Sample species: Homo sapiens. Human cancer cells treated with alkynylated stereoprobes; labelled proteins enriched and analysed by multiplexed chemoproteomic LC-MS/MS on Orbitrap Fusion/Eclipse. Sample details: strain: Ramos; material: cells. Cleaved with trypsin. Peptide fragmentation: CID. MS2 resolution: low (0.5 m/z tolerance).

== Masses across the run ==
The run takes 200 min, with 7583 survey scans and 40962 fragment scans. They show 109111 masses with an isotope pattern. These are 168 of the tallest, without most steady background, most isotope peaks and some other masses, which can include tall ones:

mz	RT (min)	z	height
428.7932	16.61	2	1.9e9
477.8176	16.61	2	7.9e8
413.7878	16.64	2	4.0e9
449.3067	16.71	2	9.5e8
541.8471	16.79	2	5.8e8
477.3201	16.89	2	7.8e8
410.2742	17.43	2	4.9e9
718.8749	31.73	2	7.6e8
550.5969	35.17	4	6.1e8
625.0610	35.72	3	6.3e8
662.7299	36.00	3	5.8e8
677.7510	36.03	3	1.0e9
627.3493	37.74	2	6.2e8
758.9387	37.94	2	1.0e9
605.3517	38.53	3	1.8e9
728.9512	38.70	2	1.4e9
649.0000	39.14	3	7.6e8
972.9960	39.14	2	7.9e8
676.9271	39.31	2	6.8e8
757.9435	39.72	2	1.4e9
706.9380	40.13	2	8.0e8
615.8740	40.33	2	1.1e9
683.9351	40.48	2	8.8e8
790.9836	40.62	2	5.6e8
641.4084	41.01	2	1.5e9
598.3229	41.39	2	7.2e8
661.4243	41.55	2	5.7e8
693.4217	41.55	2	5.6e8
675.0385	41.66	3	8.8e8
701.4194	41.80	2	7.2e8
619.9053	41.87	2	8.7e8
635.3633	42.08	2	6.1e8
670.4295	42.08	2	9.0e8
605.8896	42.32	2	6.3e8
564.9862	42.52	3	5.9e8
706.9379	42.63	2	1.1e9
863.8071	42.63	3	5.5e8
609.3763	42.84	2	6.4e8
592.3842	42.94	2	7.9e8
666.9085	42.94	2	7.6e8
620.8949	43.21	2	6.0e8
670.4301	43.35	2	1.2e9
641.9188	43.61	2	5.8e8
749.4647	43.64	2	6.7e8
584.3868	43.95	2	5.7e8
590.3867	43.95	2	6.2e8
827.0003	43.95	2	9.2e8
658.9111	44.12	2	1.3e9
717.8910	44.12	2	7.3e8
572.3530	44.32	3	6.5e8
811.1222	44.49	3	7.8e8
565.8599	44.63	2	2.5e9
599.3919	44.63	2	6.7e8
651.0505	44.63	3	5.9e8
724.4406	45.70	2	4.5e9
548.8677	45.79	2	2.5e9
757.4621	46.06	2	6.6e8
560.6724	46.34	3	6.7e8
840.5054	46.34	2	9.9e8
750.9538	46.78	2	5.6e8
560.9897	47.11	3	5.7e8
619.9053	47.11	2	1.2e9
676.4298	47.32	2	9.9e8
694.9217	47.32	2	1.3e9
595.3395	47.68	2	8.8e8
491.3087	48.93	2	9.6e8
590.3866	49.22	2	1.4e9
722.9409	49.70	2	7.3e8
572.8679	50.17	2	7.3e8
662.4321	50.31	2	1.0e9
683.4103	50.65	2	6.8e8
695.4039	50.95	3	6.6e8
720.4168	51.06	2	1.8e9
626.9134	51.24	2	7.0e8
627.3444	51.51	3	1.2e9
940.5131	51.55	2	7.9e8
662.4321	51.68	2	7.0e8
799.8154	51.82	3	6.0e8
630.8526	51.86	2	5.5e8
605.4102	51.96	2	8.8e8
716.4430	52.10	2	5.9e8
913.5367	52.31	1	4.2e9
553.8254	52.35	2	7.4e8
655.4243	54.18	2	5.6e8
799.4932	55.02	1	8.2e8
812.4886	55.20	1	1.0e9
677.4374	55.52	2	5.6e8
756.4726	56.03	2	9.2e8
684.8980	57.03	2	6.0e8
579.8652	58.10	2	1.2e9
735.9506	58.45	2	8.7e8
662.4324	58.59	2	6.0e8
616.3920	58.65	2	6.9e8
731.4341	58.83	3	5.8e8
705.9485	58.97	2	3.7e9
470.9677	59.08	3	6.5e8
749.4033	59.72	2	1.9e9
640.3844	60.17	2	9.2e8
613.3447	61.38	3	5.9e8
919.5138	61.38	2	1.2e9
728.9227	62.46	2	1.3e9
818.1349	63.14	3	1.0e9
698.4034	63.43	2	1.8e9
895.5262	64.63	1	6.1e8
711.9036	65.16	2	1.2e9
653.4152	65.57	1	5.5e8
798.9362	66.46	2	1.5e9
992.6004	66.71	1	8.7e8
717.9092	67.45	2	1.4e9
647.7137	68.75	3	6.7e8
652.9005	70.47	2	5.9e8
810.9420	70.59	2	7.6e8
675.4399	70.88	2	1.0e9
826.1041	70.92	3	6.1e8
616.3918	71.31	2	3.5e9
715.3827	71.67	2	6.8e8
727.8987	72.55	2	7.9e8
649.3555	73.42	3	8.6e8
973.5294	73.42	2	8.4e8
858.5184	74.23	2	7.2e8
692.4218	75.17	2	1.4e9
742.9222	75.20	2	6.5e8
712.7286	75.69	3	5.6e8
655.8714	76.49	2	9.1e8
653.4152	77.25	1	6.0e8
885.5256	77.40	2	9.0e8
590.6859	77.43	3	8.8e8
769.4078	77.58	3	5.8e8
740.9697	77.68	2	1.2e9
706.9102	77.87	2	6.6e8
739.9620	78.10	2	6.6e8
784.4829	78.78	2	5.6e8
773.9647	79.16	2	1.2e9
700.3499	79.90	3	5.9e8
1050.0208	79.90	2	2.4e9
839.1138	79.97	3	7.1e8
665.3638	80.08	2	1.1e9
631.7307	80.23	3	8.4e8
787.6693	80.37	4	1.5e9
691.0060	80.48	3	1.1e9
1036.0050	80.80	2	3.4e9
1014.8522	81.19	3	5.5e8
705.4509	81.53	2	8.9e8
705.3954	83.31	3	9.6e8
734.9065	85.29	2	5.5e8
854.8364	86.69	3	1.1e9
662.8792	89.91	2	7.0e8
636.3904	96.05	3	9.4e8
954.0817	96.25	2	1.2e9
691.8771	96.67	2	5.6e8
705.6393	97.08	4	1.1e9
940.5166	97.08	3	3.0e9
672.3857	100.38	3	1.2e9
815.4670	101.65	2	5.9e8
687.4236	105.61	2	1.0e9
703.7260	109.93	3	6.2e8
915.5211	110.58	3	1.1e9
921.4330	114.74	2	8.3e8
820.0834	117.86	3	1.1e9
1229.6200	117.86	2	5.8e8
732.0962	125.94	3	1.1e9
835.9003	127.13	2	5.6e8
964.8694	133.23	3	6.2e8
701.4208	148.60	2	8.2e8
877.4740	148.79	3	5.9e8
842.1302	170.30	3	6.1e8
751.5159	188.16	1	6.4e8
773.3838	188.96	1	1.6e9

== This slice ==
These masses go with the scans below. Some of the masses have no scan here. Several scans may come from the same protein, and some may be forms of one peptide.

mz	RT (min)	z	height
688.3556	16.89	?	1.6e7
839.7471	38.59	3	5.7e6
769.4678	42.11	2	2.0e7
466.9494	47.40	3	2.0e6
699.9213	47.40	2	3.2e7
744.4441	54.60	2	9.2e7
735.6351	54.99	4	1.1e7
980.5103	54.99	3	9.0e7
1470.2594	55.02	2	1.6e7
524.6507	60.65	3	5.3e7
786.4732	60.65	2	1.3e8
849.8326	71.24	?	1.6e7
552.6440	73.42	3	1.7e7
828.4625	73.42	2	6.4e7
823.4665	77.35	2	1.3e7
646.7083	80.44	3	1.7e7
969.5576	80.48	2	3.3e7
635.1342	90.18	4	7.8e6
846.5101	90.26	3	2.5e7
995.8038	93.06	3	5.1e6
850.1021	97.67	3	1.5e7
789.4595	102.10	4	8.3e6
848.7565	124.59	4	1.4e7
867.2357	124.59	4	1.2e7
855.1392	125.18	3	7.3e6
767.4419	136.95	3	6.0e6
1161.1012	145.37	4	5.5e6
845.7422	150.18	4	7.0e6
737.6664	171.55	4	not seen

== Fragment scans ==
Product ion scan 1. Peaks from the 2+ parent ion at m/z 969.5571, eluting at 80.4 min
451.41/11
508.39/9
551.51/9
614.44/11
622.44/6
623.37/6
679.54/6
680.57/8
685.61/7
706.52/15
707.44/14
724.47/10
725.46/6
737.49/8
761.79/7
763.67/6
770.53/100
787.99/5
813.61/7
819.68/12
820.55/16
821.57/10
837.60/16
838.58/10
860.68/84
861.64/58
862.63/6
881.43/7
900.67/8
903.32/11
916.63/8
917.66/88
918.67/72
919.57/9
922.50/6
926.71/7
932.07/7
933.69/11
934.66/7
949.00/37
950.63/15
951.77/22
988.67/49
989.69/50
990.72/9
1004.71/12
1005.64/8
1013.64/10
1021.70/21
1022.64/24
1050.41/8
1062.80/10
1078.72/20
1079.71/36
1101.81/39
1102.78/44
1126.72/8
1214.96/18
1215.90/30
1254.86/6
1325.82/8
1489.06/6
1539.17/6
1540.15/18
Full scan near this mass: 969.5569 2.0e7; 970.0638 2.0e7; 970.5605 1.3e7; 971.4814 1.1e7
Peptide call: EGNVPNIIIAGPPGTGK[+304.2071] [99%]
Protein: Replication factor C subunit 2 (RFC2, P35250)
Explained peaks:
| m/z | ion |
|---|---|
| 451.41 | y_1 |
| 508.39 | y_2 |
| 551.51 | y_9^2+ |
| 706.52 | b_7-18 |
| 724.47 | b_7 |
| 725.46 | b_7 isotope |
| 763.67 | y_5 |
| 819.68 | y_14^2+ or b_8-18 |
| 820.55 | b_8-17 |
| 821.57 | b_8-17 isotope |
| 837.60 | b_8 |
| 838.58 | b_8 isotope |
| 860.68 | y_6 |
| 861.64 | y_6 isotope |
| 900.67 | y_7-17 |
| 917.66 | y_7 |
| 933.69 | b_9-17 |
| 934.66 | b_9-17 isotope |
| 950.63 | b_9 |
| 988.67 | y_8 |
| 1004.71 | b_10-17 |
| 1005.64 | b_10-17 isotope |
| 1021.70 | b_10 |
| 1078.72 | b_11 |
| 1101.81 | y_9 |
| 1214.96 | y_10 |
| 1254.86 | b_13-18 |
| 1539.17 | y_13 |

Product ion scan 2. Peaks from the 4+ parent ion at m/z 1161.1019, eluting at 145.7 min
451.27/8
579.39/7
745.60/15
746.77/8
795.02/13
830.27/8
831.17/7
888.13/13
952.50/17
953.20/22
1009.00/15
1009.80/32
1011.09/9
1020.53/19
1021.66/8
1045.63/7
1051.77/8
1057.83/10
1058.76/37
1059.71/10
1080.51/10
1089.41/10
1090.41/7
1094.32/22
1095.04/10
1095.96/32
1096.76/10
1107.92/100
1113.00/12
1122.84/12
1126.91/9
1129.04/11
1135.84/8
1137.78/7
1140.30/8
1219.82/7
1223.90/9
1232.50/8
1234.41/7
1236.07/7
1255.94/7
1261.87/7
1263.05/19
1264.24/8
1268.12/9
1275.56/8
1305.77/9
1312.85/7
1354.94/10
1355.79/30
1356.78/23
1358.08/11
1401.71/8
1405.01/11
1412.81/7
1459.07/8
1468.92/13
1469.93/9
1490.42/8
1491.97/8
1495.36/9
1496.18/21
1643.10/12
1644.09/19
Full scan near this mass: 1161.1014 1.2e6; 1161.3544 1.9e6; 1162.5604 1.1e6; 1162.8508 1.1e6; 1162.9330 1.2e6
Peptide call: [+304.2071]-K[+304.2071]GTTSYNEVADELVAEFSAADNHILPNESAYDQK[+304.2071] picked at isotope +2 [60%] / [+304.2071]-K[+304.2071]GTTSYNEVADELVAEFSAADN[+0.9840]HILPNESAYDQK[+304.2071] picked at isotope +1 [25%] / [+304.2071]-K[+304.2071]GTTSYNEVADELVAEFSAADNHILPN[+0.9840]ESAYDQK[+304.2071] picked at isotope +1 [10%]
A deamidated peptide is hard to tell from a heavier isotope of the unmodified one.
Protein: Transcription factor Dp-1 (TFDP1, Q14186)
Explained peaks (best match):
| m/z | ion |
|---|---|
| 451.27 | y_1 |
| 579.39 | y_2 |
| 745.60 | b_8^2+ |
| 795.02 | b_9^2+ |
| 888.13 | b_11^2+ |
| 952.50 | b_12^2+ |
| 1020.53 | b_23^3+ |
| 1058.76 | b_14^2+ |
| 1089.41 | y_17^2+ |
| 1094.32 | b_15^2+ or y_27^3+ |
| 1095.96 | b_25^3+ |
| 1232.50 | b_17^2+ |
| 1261.87 | b_30^3+ |
| 1263.05 | y_20^2+ |
| 1355.79 | y_9 |
| 1356.78 | y_9 isotope |
| 1468.92 | y_10 |
| 1469.93 | y_10 isotope |
| 1643.10 | b_25^2+ or b_10-17 |

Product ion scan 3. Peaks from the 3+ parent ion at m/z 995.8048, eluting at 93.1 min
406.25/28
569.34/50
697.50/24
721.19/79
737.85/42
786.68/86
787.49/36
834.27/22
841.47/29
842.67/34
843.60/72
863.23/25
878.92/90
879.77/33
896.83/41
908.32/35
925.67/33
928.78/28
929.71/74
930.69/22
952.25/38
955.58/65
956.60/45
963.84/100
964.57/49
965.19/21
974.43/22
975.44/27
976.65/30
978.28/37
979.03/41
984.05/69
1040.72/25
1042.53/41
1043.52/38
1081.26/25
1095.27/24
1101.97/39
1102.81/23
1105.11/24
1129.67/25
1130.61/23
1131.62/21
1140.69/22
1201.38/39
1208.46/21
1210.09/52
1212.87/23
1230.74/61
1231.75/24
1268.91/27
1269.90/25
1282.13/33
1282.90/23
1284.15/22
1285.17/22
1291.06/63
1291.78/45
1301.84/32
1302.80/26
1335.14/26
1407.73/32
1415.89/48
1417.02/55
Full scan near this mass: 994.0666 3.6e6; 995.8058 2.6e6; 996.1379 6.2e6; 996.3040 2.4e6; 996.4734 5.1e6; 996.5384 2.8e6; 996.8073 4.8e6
Peptide call: [+304.2071]-FSASDLTNGADGMLATSSNGSQYSGSR [90%]
Protein: Transcription factor Dp-1 (TFDP1, Q14186)
Explained peaks:
| m/z | ion |
|---|---|
| 406.25 | y_4 |
| 569.34 | y_5 |
| 697.50 | y_6 or b_4 |
| 786.68 | b_13^2+ |
| 834.27 | b_14-18^2+ |
| 841.47 | y_8 |
| 878.92 | b_15^2+ |
| 925.67 | b_6 |
| 955.58 | y_9 |
| 956.60 | y_9 isotope |
| 1042.53 | y_10 |
| 1101.97 | b_20^2+ |
| 1129.67 | y_11 |
| 1140.69 | b_8 |
| 1230.74 | y_12 |
| 1231.75 | y_12 isotope |
| 1268.91 | b_10 |
| 1269.90 | b_10 isotope |
| 1291.06 | b_23^2+ |
| 1301.84 | y_13 |
| 1302.80 | y_13 isotope |

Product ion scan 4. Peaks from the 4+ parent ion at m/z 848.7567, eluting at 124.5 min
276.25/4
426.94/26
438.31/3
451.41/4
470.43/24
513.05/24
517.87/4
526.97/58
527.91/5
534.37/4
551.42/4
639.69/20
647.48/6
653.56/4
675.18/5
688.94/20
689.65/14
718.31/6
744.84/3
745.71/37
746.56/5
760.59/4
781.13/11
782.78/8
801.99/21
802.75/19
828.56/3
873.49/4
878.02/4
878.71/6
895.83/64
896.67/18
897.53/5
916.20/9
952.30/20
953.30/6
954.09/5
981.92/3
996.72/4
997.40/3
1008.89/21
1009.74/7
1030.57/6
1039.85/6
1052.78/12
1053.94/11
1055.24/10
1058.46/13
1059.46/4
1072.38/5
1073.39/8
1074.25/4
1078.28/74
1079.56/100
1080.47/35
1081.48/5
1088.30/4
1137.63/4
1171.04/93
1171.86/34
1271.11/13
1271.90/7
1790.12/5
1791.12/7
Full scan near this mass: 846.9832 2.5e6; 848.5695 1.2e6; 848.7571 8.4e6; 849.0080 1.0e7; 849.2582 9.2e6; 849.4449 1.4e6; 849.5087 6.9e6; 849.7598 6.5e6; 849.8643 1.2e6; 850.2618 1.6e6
Peptide call: [+304.2071]-K[+304.2071]DSIPQVLLPEEEK[+304.2071]LIIEETR [99%]
Protein: Rho guanine nucleotide exchange factor 6 (ARHGEF6, Q15052)
Explained peaks:
| m/z | ion |
|---|---|
| 276.25 | y_2 |
| 426.94 | b_2^2+ |
| 470.43 | b_3^2+ |
| 526.97 | b_4^2+ |
| 534.37 | y_4 |
| 639.69 | b_6^2+ |
| 647.48 | y_5 |
| 653.56 | y_8^2+ |
| 688.94 | b_7^2+ |
| 745.71 | b_8^2+ |
| 760.59 | y_6 |
| 781.13 | y_17^3+ |
| 782.78 | y_10^2+ |
| 801.99 | b_9^2+ |
| 873.49 | y_7 |
| 895.83 | y_12^2+ |
| 916.20 | b_16^3+ |
| 952.30 | y_13^2+ |
| 1008.89 | y_14^2+ |
| 1052.78 | b_4 |
| 1058.46 | y_15^2+ |
| 1171.04 | y_17^2+ |
| 1271.11 | y_19^2+ |
| 1790.12 | y_12 |
| 1791.12 | y_12 isotope |

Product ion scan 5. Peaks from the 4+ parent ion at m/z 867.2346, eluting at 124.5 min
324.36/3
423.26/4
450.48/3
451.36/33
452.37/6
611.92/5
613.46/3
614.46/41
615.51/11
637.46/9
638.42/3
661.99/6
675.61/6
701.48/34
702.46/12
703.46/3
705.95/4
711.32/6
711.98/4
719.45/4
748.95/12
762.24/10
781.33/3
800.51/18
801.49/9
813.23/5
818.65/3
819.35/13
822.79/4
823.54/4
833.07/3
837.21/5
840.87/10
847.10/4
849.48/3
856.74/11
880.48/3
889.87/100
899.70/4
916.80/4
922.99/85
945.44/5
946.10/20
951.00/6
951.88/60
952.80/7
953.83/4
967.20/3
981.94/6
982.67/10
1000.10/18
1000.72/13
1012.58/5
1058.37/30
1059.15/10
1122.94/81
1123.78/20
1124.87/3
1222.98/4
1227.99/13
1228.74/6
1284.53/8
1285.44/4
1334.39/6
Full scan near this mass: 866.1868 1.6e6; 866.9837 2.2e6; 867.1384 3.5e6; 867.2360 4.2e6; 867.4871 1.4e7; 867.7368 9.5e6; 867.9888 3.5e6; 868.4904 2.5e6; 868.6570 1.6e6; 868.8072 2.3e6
Peptide call: [+304.2071]-VEGEFPTEEVTC[+57.0215]K[+304.2071]EPILVVSYK[+304.2071] [90%]
Protein: Pseudouridylate synthase RPUSD2 (RPUSD2, Q8IZ73)
Explained peaks:
| m/z | ion |
|---|---|
| 450.48 | y_5^2+ |
| 451.36 | y_1 |
| 452.37 | y_1 isotope |
| 611.92 | y_8^2+ |
| 614.46 | y_2 |
| 615.51 | y_2 isotope |
| 701.48 | y_3 |
| 702.46 | y_3 isotope |
| 719.45 | b_4 |
| 762.24 | b_11^2+ |
| 800.51 | y_4 |
| 801.49 | y_4 isotope |
| 833.07 | b_12-18^2+ |
| 899.70 | y_5 |
| 1012.58 | y_6 |
| 1058.37 | b_13^2+ |
| 1122.94 | b_14^2+ |
| 1222.98 | y_8 |
| 1227.99 | b_16^2+ |
| 1284.53 | b_17^2+ |

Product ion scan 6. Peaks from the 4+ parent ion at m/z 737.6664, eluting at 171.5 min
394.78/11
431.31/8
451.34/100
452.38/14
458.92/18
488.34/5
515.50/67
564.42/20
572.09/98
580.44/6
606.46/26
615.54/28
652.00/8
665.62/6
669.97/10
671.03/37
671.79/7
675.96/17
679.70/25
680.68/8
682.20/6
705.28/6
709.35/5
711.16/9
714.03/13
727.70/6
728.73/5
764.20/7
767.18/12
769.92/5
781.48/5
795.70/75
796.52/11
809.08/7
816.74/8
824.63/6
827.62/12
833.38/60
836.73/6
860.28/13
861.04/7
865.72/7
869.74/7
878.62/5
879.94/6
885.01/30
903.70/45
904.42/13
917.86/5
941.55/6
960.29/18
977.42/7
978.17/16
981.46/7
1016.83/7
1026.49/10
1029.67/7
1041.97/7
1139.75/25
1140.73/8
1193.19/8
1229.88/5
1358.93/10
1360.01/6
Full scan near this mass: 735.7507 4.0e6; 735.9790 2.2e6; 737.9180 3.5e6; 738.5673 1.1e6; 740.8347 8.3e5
Peptide call: [+304.2071]-QLELQILSEPIQAWEGEDIK[+304.2071] [90%]
Protein: Rho guanine nucleotide exchange factor 6 (ARHGEF6, Q15052)
Explained peaks:
| m/z | ion |
|---|---|
| 394.78 | b_4^2+ |
| 451.34 | y_1 |
| 452.38 | y_1 isotope |
| 458.92 | b_5^2+ |
| 515.50 | b_6^2+ |
| 564.42 | y_2 |
| 572.09 | b_7^2+ |
| 615.54 | b_8^2+ |
| 795.70 | y_11^2+ |
| 860.28 | y_12^2+ |
| 885.01 | b_13^2+ |
| 903.70 | y_13^2+ |
| 960.29 | y_14^2+ |
| 1016.83 | y_15^2+ |
| 1029.67 | b_6 |
| 1229.88 | b_8 |
| 1358.93 | b_9 |
| 1360.01 | b_9 isotope |

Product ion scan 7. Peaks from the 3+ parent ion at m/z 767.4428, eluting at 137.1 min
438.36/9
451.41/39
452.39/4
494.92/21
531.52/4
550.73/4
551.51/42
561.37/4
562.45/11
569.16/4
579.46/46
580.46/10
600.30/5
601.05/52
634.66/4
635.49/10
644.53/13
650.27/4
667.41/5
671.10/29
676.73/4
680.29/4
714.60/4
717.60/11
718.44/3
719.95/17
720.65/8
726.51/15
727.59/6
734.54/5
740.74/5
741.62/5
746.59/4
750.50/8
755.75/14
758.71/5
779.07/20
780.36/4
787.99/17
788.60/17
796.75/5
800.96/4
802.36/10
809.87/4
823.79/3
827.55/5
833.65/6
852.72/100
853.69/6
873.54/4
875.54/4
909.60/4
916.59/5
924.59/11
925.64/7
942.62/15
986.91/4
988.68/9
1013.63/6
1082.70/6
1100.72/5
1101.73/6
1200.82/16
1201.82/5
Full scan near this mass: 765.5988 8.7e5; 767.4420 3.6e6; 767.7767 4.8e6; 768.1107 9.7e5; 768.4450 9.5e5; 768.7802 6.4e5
Peptide call: [+304.2071]-ELEQALLVSADTFQK[+304.2071] [99%]
Protein: A-kinase anchor protein 9 (AKAP9, Q99996)
Explained peaks:
| m/z | ion |
|---|---|
| 438.36 | b_5^2+ |
| 451.41 | y_1 |
| 452.39 | y_1 isotope |
| 494.92 | b_6^2+ |
| 551.51 | b_7^2+ |
| 562.45 | y_2-17 |
| 579.46 | y_2 |
| 580.46 | y_2 isotope |
| 601.05 | b_8^2+ |
| 635.49 | b_9-18^2+ |
| 644.53 | b_9^2+ |
| 671.10 | b_10-18^2+ |
| 726.51 | y_3 |
| 727.59 | y_3 isotope |
| 779.07 | b_12-18^2+ |
| 787.99 | b_12^2+ |
| 827.55 | y_4 |
| 852.72 | b_13-18^2+ |
| 875.54 | b_5 |
| 924.59 | y_5-18 |
| 925.64 | y_5-18 isotope |
| 942.62 | y_5 |
| 988.68 | b_6 |
| 1013.63 | y_6 |
| 1082.70 | y_7-18 |
| 1100.72 | y_7 |
| 1101.73 | b_7 |
| 1200.82 | b_8 |
| 1201.82 | b_8 isotope |

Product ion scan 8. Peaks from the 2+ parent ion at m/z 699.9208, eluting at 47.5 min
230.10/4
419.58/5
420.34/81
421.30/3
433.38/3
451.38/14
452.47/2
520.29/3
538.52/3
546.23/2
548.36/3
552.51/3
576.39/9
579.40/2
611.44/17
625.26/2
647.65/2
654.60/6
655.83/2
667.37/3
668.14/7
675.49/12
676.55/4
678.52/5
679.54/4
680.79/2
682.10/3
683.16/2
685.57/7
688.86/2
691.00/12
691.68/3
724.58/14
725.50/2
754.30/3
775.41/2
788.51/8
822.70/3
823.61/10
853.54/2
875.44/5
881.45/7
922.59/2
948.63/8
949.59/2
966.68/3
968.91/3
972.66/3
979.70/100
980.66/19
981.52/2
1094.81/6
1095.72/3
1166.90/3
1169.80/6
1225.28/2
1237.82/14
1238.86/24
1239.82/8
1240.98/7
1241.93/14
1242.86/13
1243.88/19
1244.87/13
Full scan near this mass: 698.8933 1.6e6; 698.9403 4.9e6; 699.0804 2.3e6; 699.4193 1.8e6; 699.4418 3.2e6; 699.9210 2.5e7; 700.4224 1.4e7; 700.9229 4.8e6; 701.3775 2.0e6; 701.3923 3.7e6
Peptide call: [+304.2071]-N[+0.9840]GVVLC[+57.0215]K[+304.2071] [98%]
Protein: Rho guanine nucleotide exchange factor 6 (ARHGEF6, Q15052)
Explained peaks:
| m/z | ion |
|---|---|
| 420.34 | b_1 |
| 421.30 | b_1 isotope |
| 433.38 | y_1-18 |
| 451.38 | y_1 |
| 452.47 | y_1 isotope |
| 548.36 | a_3 |
| 576.39 | b_3 |
| 611.44 | y_2 |
| 675.49 | b_4 |
| 676.55 | b_4 isotope |
| 691.00 | precursor-18^2+ |
| 724.58 | y_3 |
| 725.50 | y_3 isotope |
| 788.51 | b_5 |
| 823.61 | y_4 |
| 922.59 | y_5 |
| 948.63 | b_6 |
| 949.59 | b_6 isotope |
| 979.70 | y_6 |
| 980.66 | y_6 isotope |

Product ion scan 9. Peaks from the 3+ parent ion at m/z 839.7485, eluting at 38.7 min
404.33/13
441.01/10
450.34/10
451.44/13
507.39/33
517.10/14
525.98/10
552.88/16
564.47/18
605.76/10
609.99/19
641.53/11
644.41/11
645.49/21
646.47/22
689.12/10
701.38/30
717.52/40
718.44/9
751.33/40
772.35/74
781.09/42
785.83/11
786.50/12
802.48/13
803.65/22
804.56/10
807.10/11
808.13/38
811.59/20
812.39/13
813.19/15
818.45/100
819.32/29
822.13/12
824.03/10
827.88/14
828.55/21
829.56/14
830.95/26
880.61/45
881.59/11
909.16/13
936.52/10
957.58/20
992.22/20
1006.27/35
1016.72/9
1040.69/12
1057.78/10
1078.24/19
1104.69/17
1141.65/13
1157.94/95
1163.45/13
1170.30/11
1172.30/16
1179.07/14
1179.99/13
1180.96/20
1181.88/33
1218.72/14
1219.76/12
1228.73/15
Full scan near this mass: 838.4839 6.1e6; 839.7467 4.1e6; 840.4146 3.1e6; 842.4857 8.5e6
Peptide call: [+304.2071]-VIEAYC[+57.0215]TSANFQQGHGSSTR [99%]
Protein: Rho guanine nucleotide exchange factor 6 (ARHGEF6, Q15052)
Explained peaks:
| m/z | ion |
|---|---|
| 404.33 | b_1 |
| 450.34 | y_4 |
| 507.39 | y_5 |
| 552.88 | y_10^2+ |
| 609.99 | y_11^2+ |
| 644.41 | y_6 |
| 645.49 | y_12^2+ |
| 646.47 | b_3 |
| 689.12 | y_13^2+ |
| 701.38 | y_7 |
| 717.52 | b_4 |
| 718.44 | b_4 isotope |
| 781.09 | b_11^2+ |
| 880.61 | b_5 |
| 881.59 | b_5 isotope |
| 909.16 | b_13^2+ |
| 936.52 | y_17^2+ |
| 957.58 | y_9 |
| 1006.27 | b_15^2+ |
| 1040.69 | b_6 |
| 1057.78 | y_19^2+ |
| 1078.24 | b_17^2+ |
| 1104.69 | y_10 |
| 1141.65 | b_7 |
| 1172.30 | b_19^2+ |
| 1218.72 | y_11 |
| 1219.76 | y_11 isotope |
| 1228.73 | b_8 |

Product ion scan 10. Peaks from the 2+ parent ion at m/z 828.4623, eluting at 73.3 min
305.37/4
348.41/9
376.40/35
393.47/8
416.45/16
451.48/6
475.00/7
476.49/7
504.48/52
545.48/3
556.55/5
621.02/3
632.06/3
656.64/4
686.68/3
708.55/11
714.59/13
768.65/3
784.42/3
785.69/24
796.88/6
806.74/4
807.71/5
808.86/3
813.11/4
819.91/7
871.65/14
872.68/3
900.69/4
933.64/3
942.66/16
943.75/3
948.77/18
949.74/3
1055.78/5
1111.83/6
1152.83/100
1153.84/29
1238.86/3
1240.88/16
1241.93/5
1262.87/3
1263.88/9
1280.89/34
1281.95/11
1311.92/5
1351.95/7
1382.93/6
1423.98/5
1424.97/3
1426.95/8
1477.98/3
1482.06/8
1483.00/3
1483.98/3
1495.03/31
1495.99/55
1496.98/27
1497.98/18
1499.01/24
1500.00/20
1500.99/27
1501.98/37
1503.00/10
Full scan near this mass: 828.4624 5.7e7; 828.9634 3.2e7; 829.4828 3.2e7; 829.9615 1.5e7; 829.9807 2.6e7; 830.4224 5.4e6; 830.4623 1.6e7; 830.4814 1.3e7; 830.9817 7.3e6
Peptide call: [+304.2071]-AQPLAYYEAAVR [99%]
Protein: Pseudouridylate synthase RPUSD2 (RPUSD2, Q8IZ73)
Explained peaks:
| m/z | ion |
|---|---|
| 348.41 | a_1 |
| 376.40 | b_1 |
| 416.45 | y_4 |
| 476.49 | a_2 |
| 504.48 | b_2 |
| 545.48 | y_5 |
| 632.06 | y_11-18^2+ |
| 686.68 | a_4 |
| 708.55 | y_6 |
| 714.59 | b_4 |
| 768.65 | b_5-17 |
| 785.69 | b_5 |
| 871.65 | y_7 |
| 872.68 | y_7 isotope |
| 942.66 | y_8 |
| 943.75 | y_8 isotope |
| 948.77 | b_6 |
| 949.74 | b_6 isotope |
| 1055.78 | y_9 |
| 1111.83 | b_7 |
| 1152.83 | y_10 |
| 1153.84 | y_10 isotope |
| 1240.88 | b_8 |
| 1241.93 | b_8 isotope |
| 1262.87 | y_11-18 |
| 1263.88 | y_11-17 |
| 1280.89 | y_11 |
| 1281.95 | y_11 isotope |
| 1311.92 | b_9 |
| 1382.93 | b_10 |
| 1482.06 | b_11 |
| 1483.00 | b_11 isotope |

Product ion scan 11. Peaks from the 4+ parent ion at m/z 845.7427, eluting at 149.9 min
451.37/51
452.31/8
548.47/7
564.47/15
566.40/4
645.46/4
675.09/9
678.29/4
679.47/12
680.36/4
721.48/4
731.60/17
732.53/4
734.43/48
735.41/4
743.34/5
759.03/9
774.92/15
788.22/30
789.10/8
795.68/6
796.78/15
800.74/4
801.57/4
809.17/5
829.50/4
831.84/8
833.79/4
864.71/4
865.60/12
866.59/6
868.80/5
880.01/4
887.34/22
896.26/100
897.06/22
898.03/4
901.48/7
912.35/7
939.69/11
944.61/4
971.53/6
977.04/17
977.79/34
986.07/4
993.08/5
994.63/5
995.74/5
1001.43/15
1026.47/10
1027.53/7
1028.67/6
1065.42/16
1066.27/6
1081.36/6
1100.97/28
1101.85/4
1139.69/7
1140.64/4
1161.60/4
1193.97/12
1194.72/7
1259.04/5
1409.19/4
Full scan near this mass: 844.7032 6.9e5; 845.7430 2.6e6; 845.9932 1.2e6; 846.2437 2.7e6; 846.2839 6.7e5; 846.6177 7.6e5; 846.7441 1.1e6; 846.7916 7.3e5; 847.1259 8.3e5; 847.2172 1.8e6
Against scan 6, this peptide measures about 432.31 Da heavier. Recurring here: that scan's y_1, y_2 and y_11^2+. Moved by the same mass, divided by the ion's charge: that scan's b_5^2+ to 675.09 (b_6^2+ here), b_6^2+ to 731.60 (b_7^2+ here), b_7^2+ to 788.22 (b_8^2+ here), b_8^2+ to 831.84 (b_9^2+ here), b_13^2+ to 1100.97 (b_14^2+ here).
Peptide call: [+304.2071]-K[+304.2071]QLELQILSEPIQAWEGEDIK[+304.2071] [99%]
Protein: Rho guanine nucleotide exchange factor 6 (ARHGEF6, Q15052)
Explained peaks:
| m/z | ion |
|---|---|
| 451.37 | y_1 |
| 452.31 | y_1 isotope |
| 564.47 | y_2 |
| 675.09 | b_6^2+ |
| 679.47 | y_3 |
| 680.36 | y_3 isotope |
| 731.60 | b_7^2+ |
| 788.22 | b_8^2+ |
| 795.68 | y_11^2+ |
| 831.84 | b_9^2+ |
| 865.60 | b_2 or y_5 |
| 887.34 | b_10-18^2+ |
| 896.26 | b_10^2+ |
| 944.61 | b_11^2+ |
| 994.63 | y_6 |
| 1001.43 | b_12^2+ |
| 1065.42 | b_13^2+ |
| 1100.97 | b_14^2+ |
| 1193.97 | b_15^2+ |

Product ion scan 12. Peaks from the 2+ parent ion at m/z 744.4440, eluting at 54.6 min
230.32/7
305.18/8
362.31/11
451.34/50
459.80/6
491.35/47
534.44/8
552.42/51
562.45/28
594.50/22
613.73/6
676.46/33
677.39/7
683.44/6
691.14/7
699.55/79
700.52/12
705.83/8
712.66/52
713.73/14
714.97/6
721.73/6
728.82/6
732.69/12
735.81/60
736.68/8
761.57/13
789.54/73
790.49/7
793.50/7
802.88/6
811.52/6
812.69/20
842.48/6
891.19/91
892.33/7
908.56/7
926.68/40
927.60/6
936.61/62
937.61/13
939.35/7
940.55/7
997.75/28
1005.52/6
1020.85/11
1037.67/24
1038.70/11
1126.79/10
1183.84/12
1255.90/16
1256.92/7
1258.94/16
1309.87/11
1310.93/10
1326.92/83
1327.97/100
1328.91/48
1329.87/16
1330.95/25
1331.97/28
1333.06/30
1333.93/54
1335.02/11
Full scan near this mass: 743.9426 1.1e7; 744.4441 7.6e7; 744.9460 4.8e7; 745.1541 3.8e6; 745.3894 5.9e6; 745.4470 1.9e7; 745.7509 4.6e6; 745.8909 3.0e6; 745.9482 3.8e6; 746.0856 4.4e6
Peptide call: [+304.2071]-GEANIFTK[+304.2071] [99%]
Protein: Serine/threonine-protein kinase RIO2 (RIOK2, Q9BVS4)
Explained peaks:
| m/z | ion |
|---|---|
| 362.31 | b_1 |
| 451.34 | y_1 |
| 491.35 | b_2 |
| 534.44 | a_3 |
| 552.42 | y_2 |
| 562.45 | b_3 |
| 676.46 | b_4 |
| 677.39 | b_4 isotope |
| 699.55 | y_3 |
| 700.52 | y_3 isotope |
| 735.81 | precursor-18^2+ |
| 761.57 | a_5 |
| 789.54 | b_5 |
| 790.49 | b_5 isotope |
| 812.69 | y_4 |
| 926.68 | y_5 |
| 927.60 | y_5 isotope |
| 936.61 | b_6 |
| 937.61 | b_6 isotope |
| 997.75 | y_6 |
| 1037.67 | b_7 |
| 1038.70 | b_7 isotope |
| 1126.79 | y_7 |

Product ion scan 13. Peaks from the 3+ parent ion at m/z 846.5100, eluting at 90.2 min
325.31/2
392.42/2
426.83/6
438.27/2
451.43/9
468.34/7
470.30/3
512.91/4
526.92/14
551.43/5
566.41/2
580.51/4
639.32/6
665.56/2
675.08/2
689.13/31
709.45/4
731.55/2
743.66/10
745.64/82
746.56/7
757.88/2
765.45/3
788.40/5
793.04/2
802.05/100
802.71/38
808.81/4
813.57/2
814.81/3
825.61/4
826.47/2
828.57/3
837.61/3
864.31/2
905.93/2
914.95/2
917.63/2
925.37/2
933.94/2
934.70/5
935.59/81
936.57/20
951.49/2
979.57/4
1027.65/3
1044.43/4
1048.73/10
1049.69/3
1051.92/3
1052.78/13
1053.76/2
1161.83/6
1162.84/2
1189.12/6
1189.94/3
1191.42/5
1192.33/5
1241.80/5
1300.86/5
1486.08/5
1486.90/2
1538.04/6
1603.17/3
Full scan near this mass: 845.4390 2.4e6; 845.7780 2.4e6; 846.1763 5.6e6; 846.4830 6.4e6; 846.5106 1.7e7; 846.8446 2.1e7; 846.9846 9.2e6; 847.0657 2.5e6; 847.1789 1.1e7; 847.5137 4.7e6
Compared with scan 4, this peptide measures about 854.49 Da lighter. The peaks in common include scan 4's b_4, b_4^2+, b_7^2+, b_8^2+ and b_9^2+. Moved by the same mass, divided by the ion's charge: scan 4's y_12 to 935.59 (y_5 here), y_12^2+ to 468.34 (y_5^2+ here), y_17^2+ to 743.66 (y_10^2+ here).
Peptide call: [+304.2071]-K[+304.2071]DSIPQVLLPEEEK[+304.2071] [99%]
Protein: Rho guanine nucleotide exchange factor 6 (ARHGEF6, Q15052)
Explained peaks:
| m/z | ion |
|---|---|
| 451.43 | y_1 |
| 468.34 | y_5^2+ |
| 526.92 | b_4^2+ |
| 580.51 | y_2 |
| 689.13 | b_7^2+ |
| 709.45 | y_3 |
| 743.66 | y_10^2+ |
| 745.64 | b_8^2+ |
| 802.05 | b_9^2+ |
| 917.63 | y_5-18 |
| 935.59 | y_5 |
| 936.57 | y_5 isotope |
| 1044.43 | b_13^2+ |
| 1048.73 | y_6 |
| 1049.69 | y_6 isotope |
| 1052.78 | b_4 |
| 1053.76 | b_4 isotope |
| 1161.83 | y_7 |
| 1162.84 | y_7 isotope |
| 1486.08 | y_10 |
| 1486.90 | y_10 isotope |
| 1603.17 | b_9 |

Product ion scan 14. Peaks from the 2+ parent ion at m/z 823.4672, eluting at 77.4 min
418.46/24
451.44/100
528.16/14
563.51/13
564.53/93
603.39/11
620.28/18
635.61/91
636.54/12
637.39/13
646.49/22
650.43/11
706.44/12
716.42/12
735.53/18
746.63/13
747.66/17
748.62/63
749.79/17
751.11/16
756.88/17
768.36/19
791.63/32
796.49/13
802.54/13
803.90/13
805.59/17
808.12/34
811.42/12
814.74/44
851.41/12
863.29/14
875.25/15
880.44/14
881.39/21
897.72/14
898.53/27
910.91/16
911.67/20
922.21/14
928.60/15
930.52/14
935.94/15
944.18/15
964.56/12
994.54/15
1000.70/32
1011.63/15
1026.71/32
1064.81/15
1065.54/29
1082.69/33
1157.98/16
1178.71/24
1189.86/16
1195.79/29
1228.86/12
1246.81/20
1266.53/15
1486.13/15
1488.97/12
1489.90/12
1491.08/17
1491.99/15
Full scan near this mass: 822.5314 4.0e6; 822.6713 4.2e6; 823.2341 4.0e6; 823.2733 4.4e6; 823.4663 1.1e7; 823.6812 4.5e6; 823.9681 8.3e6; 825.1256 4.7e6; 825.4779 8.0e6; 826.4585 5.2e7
Peptide call: LTNAGYDYLALK[+304.2071] [99%]
Protein: Serine/threonine-protein kinase RIO2 (RIOK2, Q9BVS4)
Explained peaks:
| m/z | ion |
|---|---|
| 451.44 | y_1 |
| 564.53 | y_2 |
| 603.39 | b_6-17 |
| 620.28 | b_6 |
| 635.61 | y_3 |
| 636.54 | y_3 isotope |
| 735.53 | b_7 |
| 748.62 | y_4 |
| 749.79 | y_4 isotope |
| 814.74 | precursor-18^2+ |
| 880.44 | b_8-18 |
| 881.39 | b_8-17 |
| 898.53 | b_8 |
| 911.67 | y_5 |
| 994.54 | b_9-17 |
| 1011.63 | b_9 |
| 1026.71 | y_6 |
| 1065.54 | b_10-17 |
| 1082.69 | b_10 |
| 1178.71 | b_11-17 |
| 1189.86 | y_7 |
| 1195.79 | b_11 |
| 1246.81 | y_8 |

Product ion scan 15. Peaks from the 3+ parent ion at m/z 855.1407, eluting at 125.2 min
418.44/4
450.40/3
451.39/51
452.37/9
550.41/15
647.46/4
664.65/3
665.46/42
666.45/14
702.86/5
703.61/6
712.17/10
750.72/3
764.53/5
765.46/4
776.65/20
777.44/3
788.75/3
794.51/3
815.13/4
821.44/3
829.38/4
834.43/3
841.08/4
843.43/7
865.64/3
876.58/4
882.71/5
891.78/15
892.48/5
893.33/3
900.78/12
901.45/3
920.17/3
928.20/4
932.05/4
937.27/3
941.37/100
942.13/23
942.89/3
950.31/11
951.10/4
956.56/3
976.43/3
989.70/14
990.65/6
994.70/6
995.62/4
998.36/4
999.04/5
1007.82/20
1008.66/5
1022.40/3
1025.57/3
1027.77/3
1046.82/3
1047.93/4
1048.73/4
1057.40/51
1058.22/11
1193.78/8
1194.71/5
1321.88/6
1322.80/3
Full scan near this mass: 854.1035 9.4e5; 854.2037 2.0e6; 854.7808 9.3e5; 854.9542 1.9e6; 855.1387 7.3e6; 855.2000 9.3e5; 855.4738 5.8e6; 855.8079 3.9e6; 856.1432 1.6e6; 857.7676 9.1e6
Peptide call: [+304.2071]-LSQDQIGFQTFETVDVK[+304.2071] [99%]
Protein: A-kinase anchor protein 9 (AKAP9, Q99996)
Explained peaks:
| m/z | ion |
|---|---|
| 418.44 | b_1 |
| 451.39 | y_1 |
| 452.37 | y_1 isotope |
| 550.41 | y_2 |
| 647.46 | y_3-18 |
| 665.46 | y_3 |
| 666.45 | y_3 isotope |
| 712.17 | b_10^2+ |
| 764.53 | y_4 |
| 776.65 | b_11-18^2+ |
| 865.64 | y_5 |
| 876.58 | b_5 |
| 891.78 | b_13-18^2+ |
| 900.78 | b_13^2+ |
| 941.37 | b_14-18^2+ |
| 950.31 | b_14^2+ |
| 989.70 | b_6 |
| 990.65 | b_6 isotope |
| 994.70 | y_6 |
| 995.62 | y_6 isotope |
| 1007.82 | b_15^2+ |
| 1046.82 | b_7 |
| 1057.40 | b_16^2+ |
| 1193.78 | b_8 |
| 1194.71 | b_8 isotope |
| 1321.88 | b_9 |
| 1322.80 | b_9 isotope |

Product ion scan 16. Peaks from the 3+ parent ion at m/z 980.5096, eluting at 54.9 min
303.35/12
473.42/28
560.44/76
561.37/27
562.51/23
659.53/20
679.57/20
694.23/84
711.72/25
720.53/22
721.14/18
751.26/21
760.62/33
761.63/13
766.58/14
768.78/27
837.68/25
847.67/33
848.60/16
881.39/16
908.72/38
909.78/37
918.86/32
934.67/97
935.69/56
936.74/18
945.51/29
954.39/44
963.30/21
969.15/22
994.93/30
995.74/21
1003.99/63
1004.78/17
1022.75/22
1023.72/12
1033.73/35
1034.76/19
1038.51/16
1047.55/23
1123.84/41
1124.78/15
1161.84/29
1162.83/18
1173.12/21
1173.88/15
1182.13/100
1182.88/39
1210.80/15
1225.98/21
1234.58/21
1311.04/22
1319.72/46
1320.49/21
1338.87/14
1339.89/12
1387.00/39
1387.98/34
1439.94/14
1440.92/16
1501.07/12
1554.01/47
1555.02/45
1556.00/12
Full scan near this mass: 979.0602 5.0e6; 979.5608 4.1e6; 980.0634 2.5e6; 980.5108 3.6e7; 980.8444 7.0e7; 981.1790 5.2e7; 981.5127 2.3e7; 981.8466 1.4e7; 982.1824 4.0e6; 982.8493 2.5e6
Peptide call: [+304.2071]-SSSLSAANTSQTNPQGAVSSTVSGLQR [99%]
Protein: Rho guanine nucleotide exchange factor 6 (ARHGEF6, Q15052)
Explained peaks:
| m/z | ion |
|---|---|
| 303.35 | y_2 |
| 473.42 | y_4 |
| 560.44 | y_5 |
| 561.37 | y_5 isotope |
| 659.53 | y_6 |
| 679.57 | b_4 |
| 694.23 | y_14^2+ |
| 720.53 | b_12^2+ |
| 751.26 | y_15^2+ |
| 760.62 | y_7 |
| 761.63 | y_7 isotope |
| 766.58 | b_5 |
| 768.78 | b_13-18^2+ |
| 837.68 | b_6 |
| 847.67 | y_8 |
| 848.60 | y_8 isotope |
| 908.72 | b_7 |
| 918.86 | b_16^2+ |
| 934.67 | y_9 |
| 935.69 | y_9 isotope |
| 954.39 | b_17^2+ |
| 994.93 | b_18-18^2+ |
| 1003.99 | b_18^2+ |
| 1022.75 | b_8 |
| 1023.72 | b_8 isotope |
| 1033.73 | y_10 |
| 1034.76 | y_10 isotope |
| 1123.84 | b_9 |
| 1124.78 | b_9 isotope |
| 1161.84 | y_12 |
| 1162.83 | y_12 isotope |
| 1210.80 | b_10 |
| 1234.58 | b_23^2+ |
| 1338.87 | b_11 |
| 1339.89 | b_11 isotope |
| 1387.00 | y_14 |
| 1387.98 | y_14 isotope |
| 1439.94 | b_12 |
| 1440.92 | b_12 isotope |
| 1501.07 | y_15 |
| 1554.01 | b_13 |
| 1555.02 | b_13 isotope |

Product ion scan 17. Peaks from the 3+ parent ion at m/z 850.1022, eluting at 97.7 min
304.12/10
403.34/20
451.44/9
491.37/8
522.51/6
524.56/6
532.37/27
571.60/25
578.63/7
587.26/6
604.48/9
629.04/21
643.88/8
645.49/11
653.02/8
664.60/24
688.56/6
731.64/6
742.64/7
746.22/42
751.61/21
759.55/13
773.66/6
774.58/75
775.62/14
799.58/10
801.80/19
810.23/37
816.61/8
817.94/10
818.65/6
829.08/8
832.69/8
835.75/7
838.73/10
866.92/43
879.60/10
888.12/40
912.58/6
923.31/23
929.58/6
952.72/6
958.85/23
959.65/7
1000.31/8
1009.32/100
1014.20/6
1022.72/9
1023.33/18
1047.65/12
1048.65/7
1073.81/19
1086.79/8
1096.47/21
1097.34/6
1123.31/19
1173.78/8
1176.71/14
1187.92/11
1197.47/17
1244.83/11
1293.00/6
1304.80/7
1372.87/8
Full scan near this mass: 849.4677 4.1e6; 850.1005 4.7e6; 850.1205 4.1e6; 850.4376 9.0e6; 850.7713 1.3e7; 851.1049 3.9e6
Peptide call: [+304.2071]-WIGLPTNSAQEC[+57.0215]QNLEVER [99%]
Protein: Transcription factor Dp-1 (TFDP1, Q14186)
Explained peaks:
| m/z | ion |
|---|---|
| 304.12 | y_2 |
| 403.34 | y_3 |
| 491.37 | b_1 |
| 524.56 | y_8^2+ |
| 532.37 | y_4 |
| 604.48 | b_2 |
| 643.88 | y_10-18^2+ |
| 645.49 | y_5 |
| 653.02 | y_10^2+ |
| 688.56 | y_11^2+ |
| 751.61 | b_11^2+ |
| 759.55 | y_6 |
| 774.58 | b_4 |
| 775.62 | b_4 isotope |
| 888.12 | y_15^2+ |
| 952.72 | b_14^2+ |
| 1000.31 | b_15-18^2+ |
| 1009.32 | b_15^2+ |
| 1047.65 | y_8 |
| 1048.65 | y_8 isotope |
| 1073.81 | b_16^2+ |
| 1086.79 | b_7 |
| 1123.31 | b_17^2+ |
| 1173.78 | b_8 |
| 1176.71 | y_9 |
| 1187.92 | b_18^2+ |
| 1244.83 | b_9 |
| 1304.80 | y_10 |
| 1372.87 | b_10 |

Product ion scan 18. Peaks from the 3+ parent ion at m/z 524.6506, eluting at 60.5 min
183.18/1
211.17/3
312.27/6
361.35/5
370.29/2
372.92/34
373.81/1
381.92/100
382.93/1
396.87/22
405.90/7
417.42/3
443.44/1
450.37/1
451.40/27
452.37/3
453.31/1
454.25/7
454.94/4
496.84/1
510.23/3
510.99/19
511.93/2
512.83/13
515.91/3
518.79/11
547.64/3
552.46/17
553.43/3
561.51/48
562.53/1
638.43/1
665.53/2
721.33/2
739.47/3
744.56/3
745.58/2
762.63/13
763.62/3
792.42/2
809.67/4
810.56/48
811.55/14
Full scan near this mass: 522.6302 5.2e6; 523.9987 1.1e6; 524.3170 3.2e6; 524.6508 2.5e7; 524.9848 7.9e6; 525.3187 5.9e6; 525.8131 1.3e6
Peptide call: [+304.2071]-GFETAPLTK[+304.2071] [99%]
Protein: Rho guanine nucleotide exchange factor 6 (ARHGEF6, Q15052)
Explained peaks:
| m/z | ion |
|---|---|
| 361.35 | b_4-18^2+ |
| 372.92 | y_4-18^2+ |
| 381.92 | y_4^2+ |
| 396.87 | b_5-18^2+ |
| 405.90 | b_5^2+ |
| 417.42 | y_5^2+ |
| 451.40 | y_1 |
| 452.37 | y_1 isotope |
| 454.25 | b_6^2+ |
| 510.99 | b_7^2+ |
| 518.79 | precursor-18^3+ |
| 552.46 | y_2 |
| 553.43 | y_2 isotope |
| 561.51 | b_8^2+ |
| 739.47 | b_4 |
| 744.56 | y_4-18 |
| 745.58 | y_4-18 isotope |
| 762.63 | y_4 |
| 763.62 | y_4 isotope |
| 810.56 | b_5 |
| 811.55 | b_5 isotope |

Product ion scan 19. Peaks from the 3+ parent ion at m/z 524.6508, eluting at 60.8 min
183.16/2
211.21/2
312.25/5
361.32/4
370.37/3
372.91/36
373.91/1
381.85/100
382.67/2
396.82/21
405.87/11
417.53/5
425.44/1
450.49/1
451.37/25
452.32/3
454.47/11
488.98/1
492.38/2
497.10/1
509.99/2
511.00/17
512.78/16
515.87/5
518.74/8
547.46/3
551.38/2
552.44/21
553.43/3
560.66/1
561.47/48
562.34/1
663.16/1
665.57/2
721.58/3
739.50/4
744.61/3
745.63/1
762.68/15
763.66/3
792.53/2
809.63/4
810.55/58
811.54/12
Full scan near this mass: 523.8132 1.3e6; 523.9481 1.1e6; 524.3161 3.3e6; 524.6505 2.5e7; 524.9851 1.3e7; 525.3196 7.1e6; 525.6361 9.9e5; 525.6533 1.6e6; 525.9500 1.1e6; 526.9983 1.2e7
The same precursor as scan 18 and at about the same time. Shared peaks include scan 18's b_6^2+, b_7^2+, b_8^2+, y_1, y_2, y_4, y_4^2+ and y_5^2+.
Peptide call: [+304.2071]-GFETAPLTK[+304.2071] [98%]
Protein: Rho guanine nucleotide exchange factor 6 (ARHGEF6, Q15052)
Explained peaks:
| m/z | ion |
|---|---|
| 361.32 | b_4-18^2+ |
| 370.37 | b_4^2+ |
| 372.91 | y_4-18^2+ |
| 381.85 | y_4^2+ |
| 396.82 | b_5-18^2+ |
| 405.87 | b_5^2+ |
| 417.53 | y_5^2+ |
| 451.37 | y_1 |
| 452.32 | y_1 isotope |
| 454.47 | b_6^2+ |
| 511.00 | b_7^2+ |
| 518.74 | precursor-18^3+ |
| 552.44 | y_2 |
| 553.43 | y_2 isotope |
| 561.47 | b_8^2+ |
| 739.50 | b_4 |
| 744.61 | y_4-18 |
| 745.63 | y_4-18 isotope |
| 762.68 | y_4 |
| 763.66 | y_4 isotope |
| 810.55 | b_5 |
| 811.54 | b_5 isotope |

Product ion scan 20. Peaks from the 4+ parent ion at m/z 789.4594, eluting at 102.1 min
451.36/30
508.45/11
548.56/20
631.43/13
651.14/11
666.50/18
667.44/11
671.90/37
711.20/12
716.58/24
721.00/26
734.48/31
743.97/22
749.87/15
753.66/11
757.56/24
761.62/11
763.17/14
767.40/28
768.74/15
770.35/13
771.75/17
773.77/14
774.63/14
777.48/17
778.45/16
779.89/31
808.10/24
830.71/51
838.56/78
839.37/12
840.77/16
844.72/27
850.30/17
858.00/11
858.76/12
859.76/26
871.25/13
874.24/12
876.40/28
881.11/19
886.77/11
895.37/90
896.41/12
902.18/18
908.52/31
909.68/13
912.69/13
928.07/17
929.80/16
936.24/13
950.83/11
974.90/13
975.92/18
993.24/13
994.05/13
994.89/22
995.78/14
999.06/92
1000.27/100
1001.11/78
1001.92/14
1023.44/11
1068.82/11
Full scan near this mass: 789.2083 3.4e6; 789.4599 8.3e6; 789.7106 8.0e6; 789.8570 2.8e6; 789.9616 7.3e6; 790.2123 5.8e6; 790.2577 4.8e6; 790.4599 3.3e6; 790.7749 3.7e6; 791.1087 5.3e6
Peptide call: [+304.2071]-DK[+304.2071]EELEDLK[+304.2071]FSLESQK[+304.2071] [99%]
Protein: A-kinase anchor protein 9 (AKAP9, Q99996)
Explained peaks:
| m/z | ion |
|---|---|
| 451.36 | y_1 |
| 666.50 | y_3 |
| 671.90 | b_9^3+ |
| 734.48 | b_7^2+ |
| 777.48 | y_4-18 |
| 830.71 | b_13^3+ |
| 844.72 | y_9^2+ |
| 908.52 | y_5 |
| 909.68 | y_5 isotope |
| 1023.44 | y_12^2+ |

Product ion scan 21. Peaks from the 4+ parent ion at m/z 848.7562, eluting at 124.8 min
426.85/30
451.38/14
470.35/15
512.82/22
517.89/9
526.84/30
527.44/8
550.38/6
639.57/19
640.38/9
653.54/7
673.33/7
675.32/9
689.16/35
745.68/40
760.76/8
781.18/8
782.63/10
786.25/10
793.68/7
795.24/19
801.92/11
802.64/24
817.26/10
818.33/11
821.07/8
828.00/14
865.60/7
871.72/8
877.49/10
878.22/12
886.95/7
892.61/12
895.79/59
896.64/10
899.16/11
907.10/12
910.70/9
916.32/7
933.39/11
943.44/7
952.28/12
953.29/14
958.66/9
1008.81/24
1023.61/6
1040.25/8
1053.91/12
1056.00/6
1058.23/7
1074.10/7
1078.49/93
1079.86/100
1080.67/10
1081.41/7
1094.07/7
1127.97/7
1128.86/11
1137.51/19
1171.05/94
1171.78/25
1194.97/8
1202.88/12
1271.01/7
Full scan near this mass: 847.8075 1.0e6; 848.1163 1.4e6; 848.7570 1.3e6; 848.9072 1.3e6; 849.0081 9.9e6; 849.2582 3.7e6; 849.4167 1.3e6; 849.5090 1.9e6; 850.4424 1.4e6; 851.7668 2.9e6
Same precursor as scan 4 and at about the same time. Shared peaks include scan 4's y_8^2+, y_10^2+, y_12^2+, y_13^2+, y_14^2+, y_15^2+, y_17^2+ and y_19^2+.
Peptide call: [+304.2071]-K[+304.2071]DSIPQVLLPEEEK[+304.2071]LIIEETR [99%]
Protein: Rho guanine nucleotide exchange factor 6 (ARHGEF6, Q15052)
Explained peaks:
| m/z | ion |
|---|---|
| 426.85 | b_2^2+ |
| 470.35 | b_3^2+ |
| 526.84 | b_4^2+ |
| 639.57 | b_6^2+ |
| 653.54 | y_8^2+ |
| 689.16 | b_7^2+ |
| 745.68 | b_8^2+ |
| 782.63 | y_10^2+ |
| 801.92 | b_9^2+ |
| 895.79 | y_12^2+ |
| 952.28 | y_13^2+ |
| 1008.81 | y_14^2+ |
| 1058.23 | y_15^2+ |
| 1171.05 | y_17^2+ |
| 1271.01 | y_19^2+ |

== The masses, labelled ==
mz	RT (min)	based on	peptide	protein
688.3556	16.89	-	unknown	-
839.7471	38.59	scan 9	[+304.2071]-VIEAYC[+57.0215]TSANFQQGHGSSTR	ARHGEF6
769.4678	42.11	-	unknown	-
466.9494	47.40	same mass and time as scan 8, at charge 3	[+304.2071]-N[+0.9840]GVVLC[+57.0215]K[+304.2071]	ARHGEF6
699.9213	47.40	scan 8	[+304.2071]-N[+0.9840]GVVLC[+57.0215]K[+304.2071]	ARHGEF6
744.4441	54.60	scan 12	[+304.2071]-GEANIFTK[+304.2071]	RIOK2
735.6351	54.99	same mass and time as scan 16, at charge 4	[+304.2071]-SSSLSAANTSQTNPQGAVSSTVSGLQR	ARHGEF6
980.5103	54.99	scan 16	[+304.2071]-SSSLSAANTSQTNPQGAVSSTVSGLQR	ARHGEF6
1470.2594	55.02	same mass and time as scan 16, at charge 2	[+304.2071]-SSSLSAANTSQTNPQGAVSSTVSGLQR	ARHGEF6
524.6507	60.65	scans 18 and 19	[+304.2071]-GFETAPLTK[+304.2071]	ARHGEF6
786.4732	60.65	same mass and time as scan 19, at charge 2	[+304.2071]-GFETAPLTK[+304.2071]	ARHGEF6
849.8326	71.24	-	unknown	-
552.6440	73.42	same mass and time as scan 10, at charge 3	[+304.2071]-AQPLAYYEAAVR	RPUSD2
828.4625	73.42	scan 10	[+304.2071]-AQPLAYYEAAVR	RPUSD2
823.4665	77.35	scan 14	LTNAGYDYLALK[+304.2071]	RIOK2
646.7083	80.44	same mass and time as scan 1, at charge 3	EGNVPNIIIAGPPGTGK[+304.2071]	RFC2
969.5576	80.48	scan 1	EGNVPNIIIAGPPGTGK[+304.2071]	RFC2
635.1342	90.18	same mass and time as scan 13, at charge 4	[+304.2071]-K[+304.2071]DSIPQVLLPEEEK[+304.2071]	ARHGEF6
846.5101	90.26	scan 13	[+304.2071]-K[+304.2071]DSIPQVLLPEEEK[+304.2071]	ARHGEF6
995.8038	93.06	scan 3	[+304.2071]-FSASDLTNGADGMLATSSNGSQYSGSR	TFDP1
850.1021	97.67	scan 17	[+304.2071]-WIGLPTNSAQEC[+57.0215]QNLEVER	TFDP1
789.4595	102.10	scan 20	[+304.2071]-DK[+304.2071]EELEDLK[+304.2071]FSLESQK[+304.2071]	AKAP9
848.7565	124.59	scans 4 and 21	[+304.2071]-K[+304.2071]DSIPQVLLPEEEK[+304.2071]LIIEETR	ARHGEF6
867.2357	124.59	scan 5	[+304.2071]-VEGEFPTEEVTC[+57.0215]K[+304.2071]EPILVVSYK[+304.2071]	RPUSD2
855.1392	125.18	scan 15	[+304.2071]-LSQDQIGFQTFETVDVK[+304.2071]	AKAP9
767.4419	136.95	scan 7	[+304.2071]-ELEQALLVSADTFQK[+304.2071]	AKAP9
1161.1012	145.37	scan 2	[+304.2071]-K[+304.2071]GTTSYNEVADELVAEFSAADNHILPNESAYDQK[+304.2071] picked at isotope +2 (uncertain)	TFDP1
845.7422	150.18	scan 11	[+304.2071]-K[+304.2071]QLELQILSEPIQAWEGEDIK[+304.2071]	ARHGEF6
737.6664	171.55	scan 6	[+304.2071]-QLELQILSEPIQAWEGEDIK[+304.2071]	ARHGEF6

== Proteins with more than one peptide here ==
- Scans 2, 3 and 17: 3 peptides of Transcription factor Dp-1 (TFDP1, Q14186). These scans cover residues 130-163, 191-209 and 359-385 of its 410 residues.
- Scans 4, 6, 8, 9, 11, 13, 16, 18, 19 and 21: 8 peptides of Rho guanine nucleotide exchange factor 6 (ARHGEF6, Q15052). These scans cover residues 37-43, 122-148, 231-239, 425-445 and 662-702 of its 776 residues.
- Scans 5 and 10: 2 peptides of Pseudouridylate synthase RPUSD2 (RPUSD2, Q8IZ73). These scans cover residues 172-183 and 310-331 of its 545 residues.
- Scans 7, 15 and 20: 3 peptides of A-kinase anchor protein 9 (AKAP9, Q99996). These scans cover residues 1493-1509, 2155-2169 and 3238-3253 of its 3907 residues.
- Scans 12 and 14: 2 peptides of Serine/threonine-protein kinase RIO2 (RIOK2, Q9BVS4). These scans cover residues 75-86 and 524-531 of its 552 residues.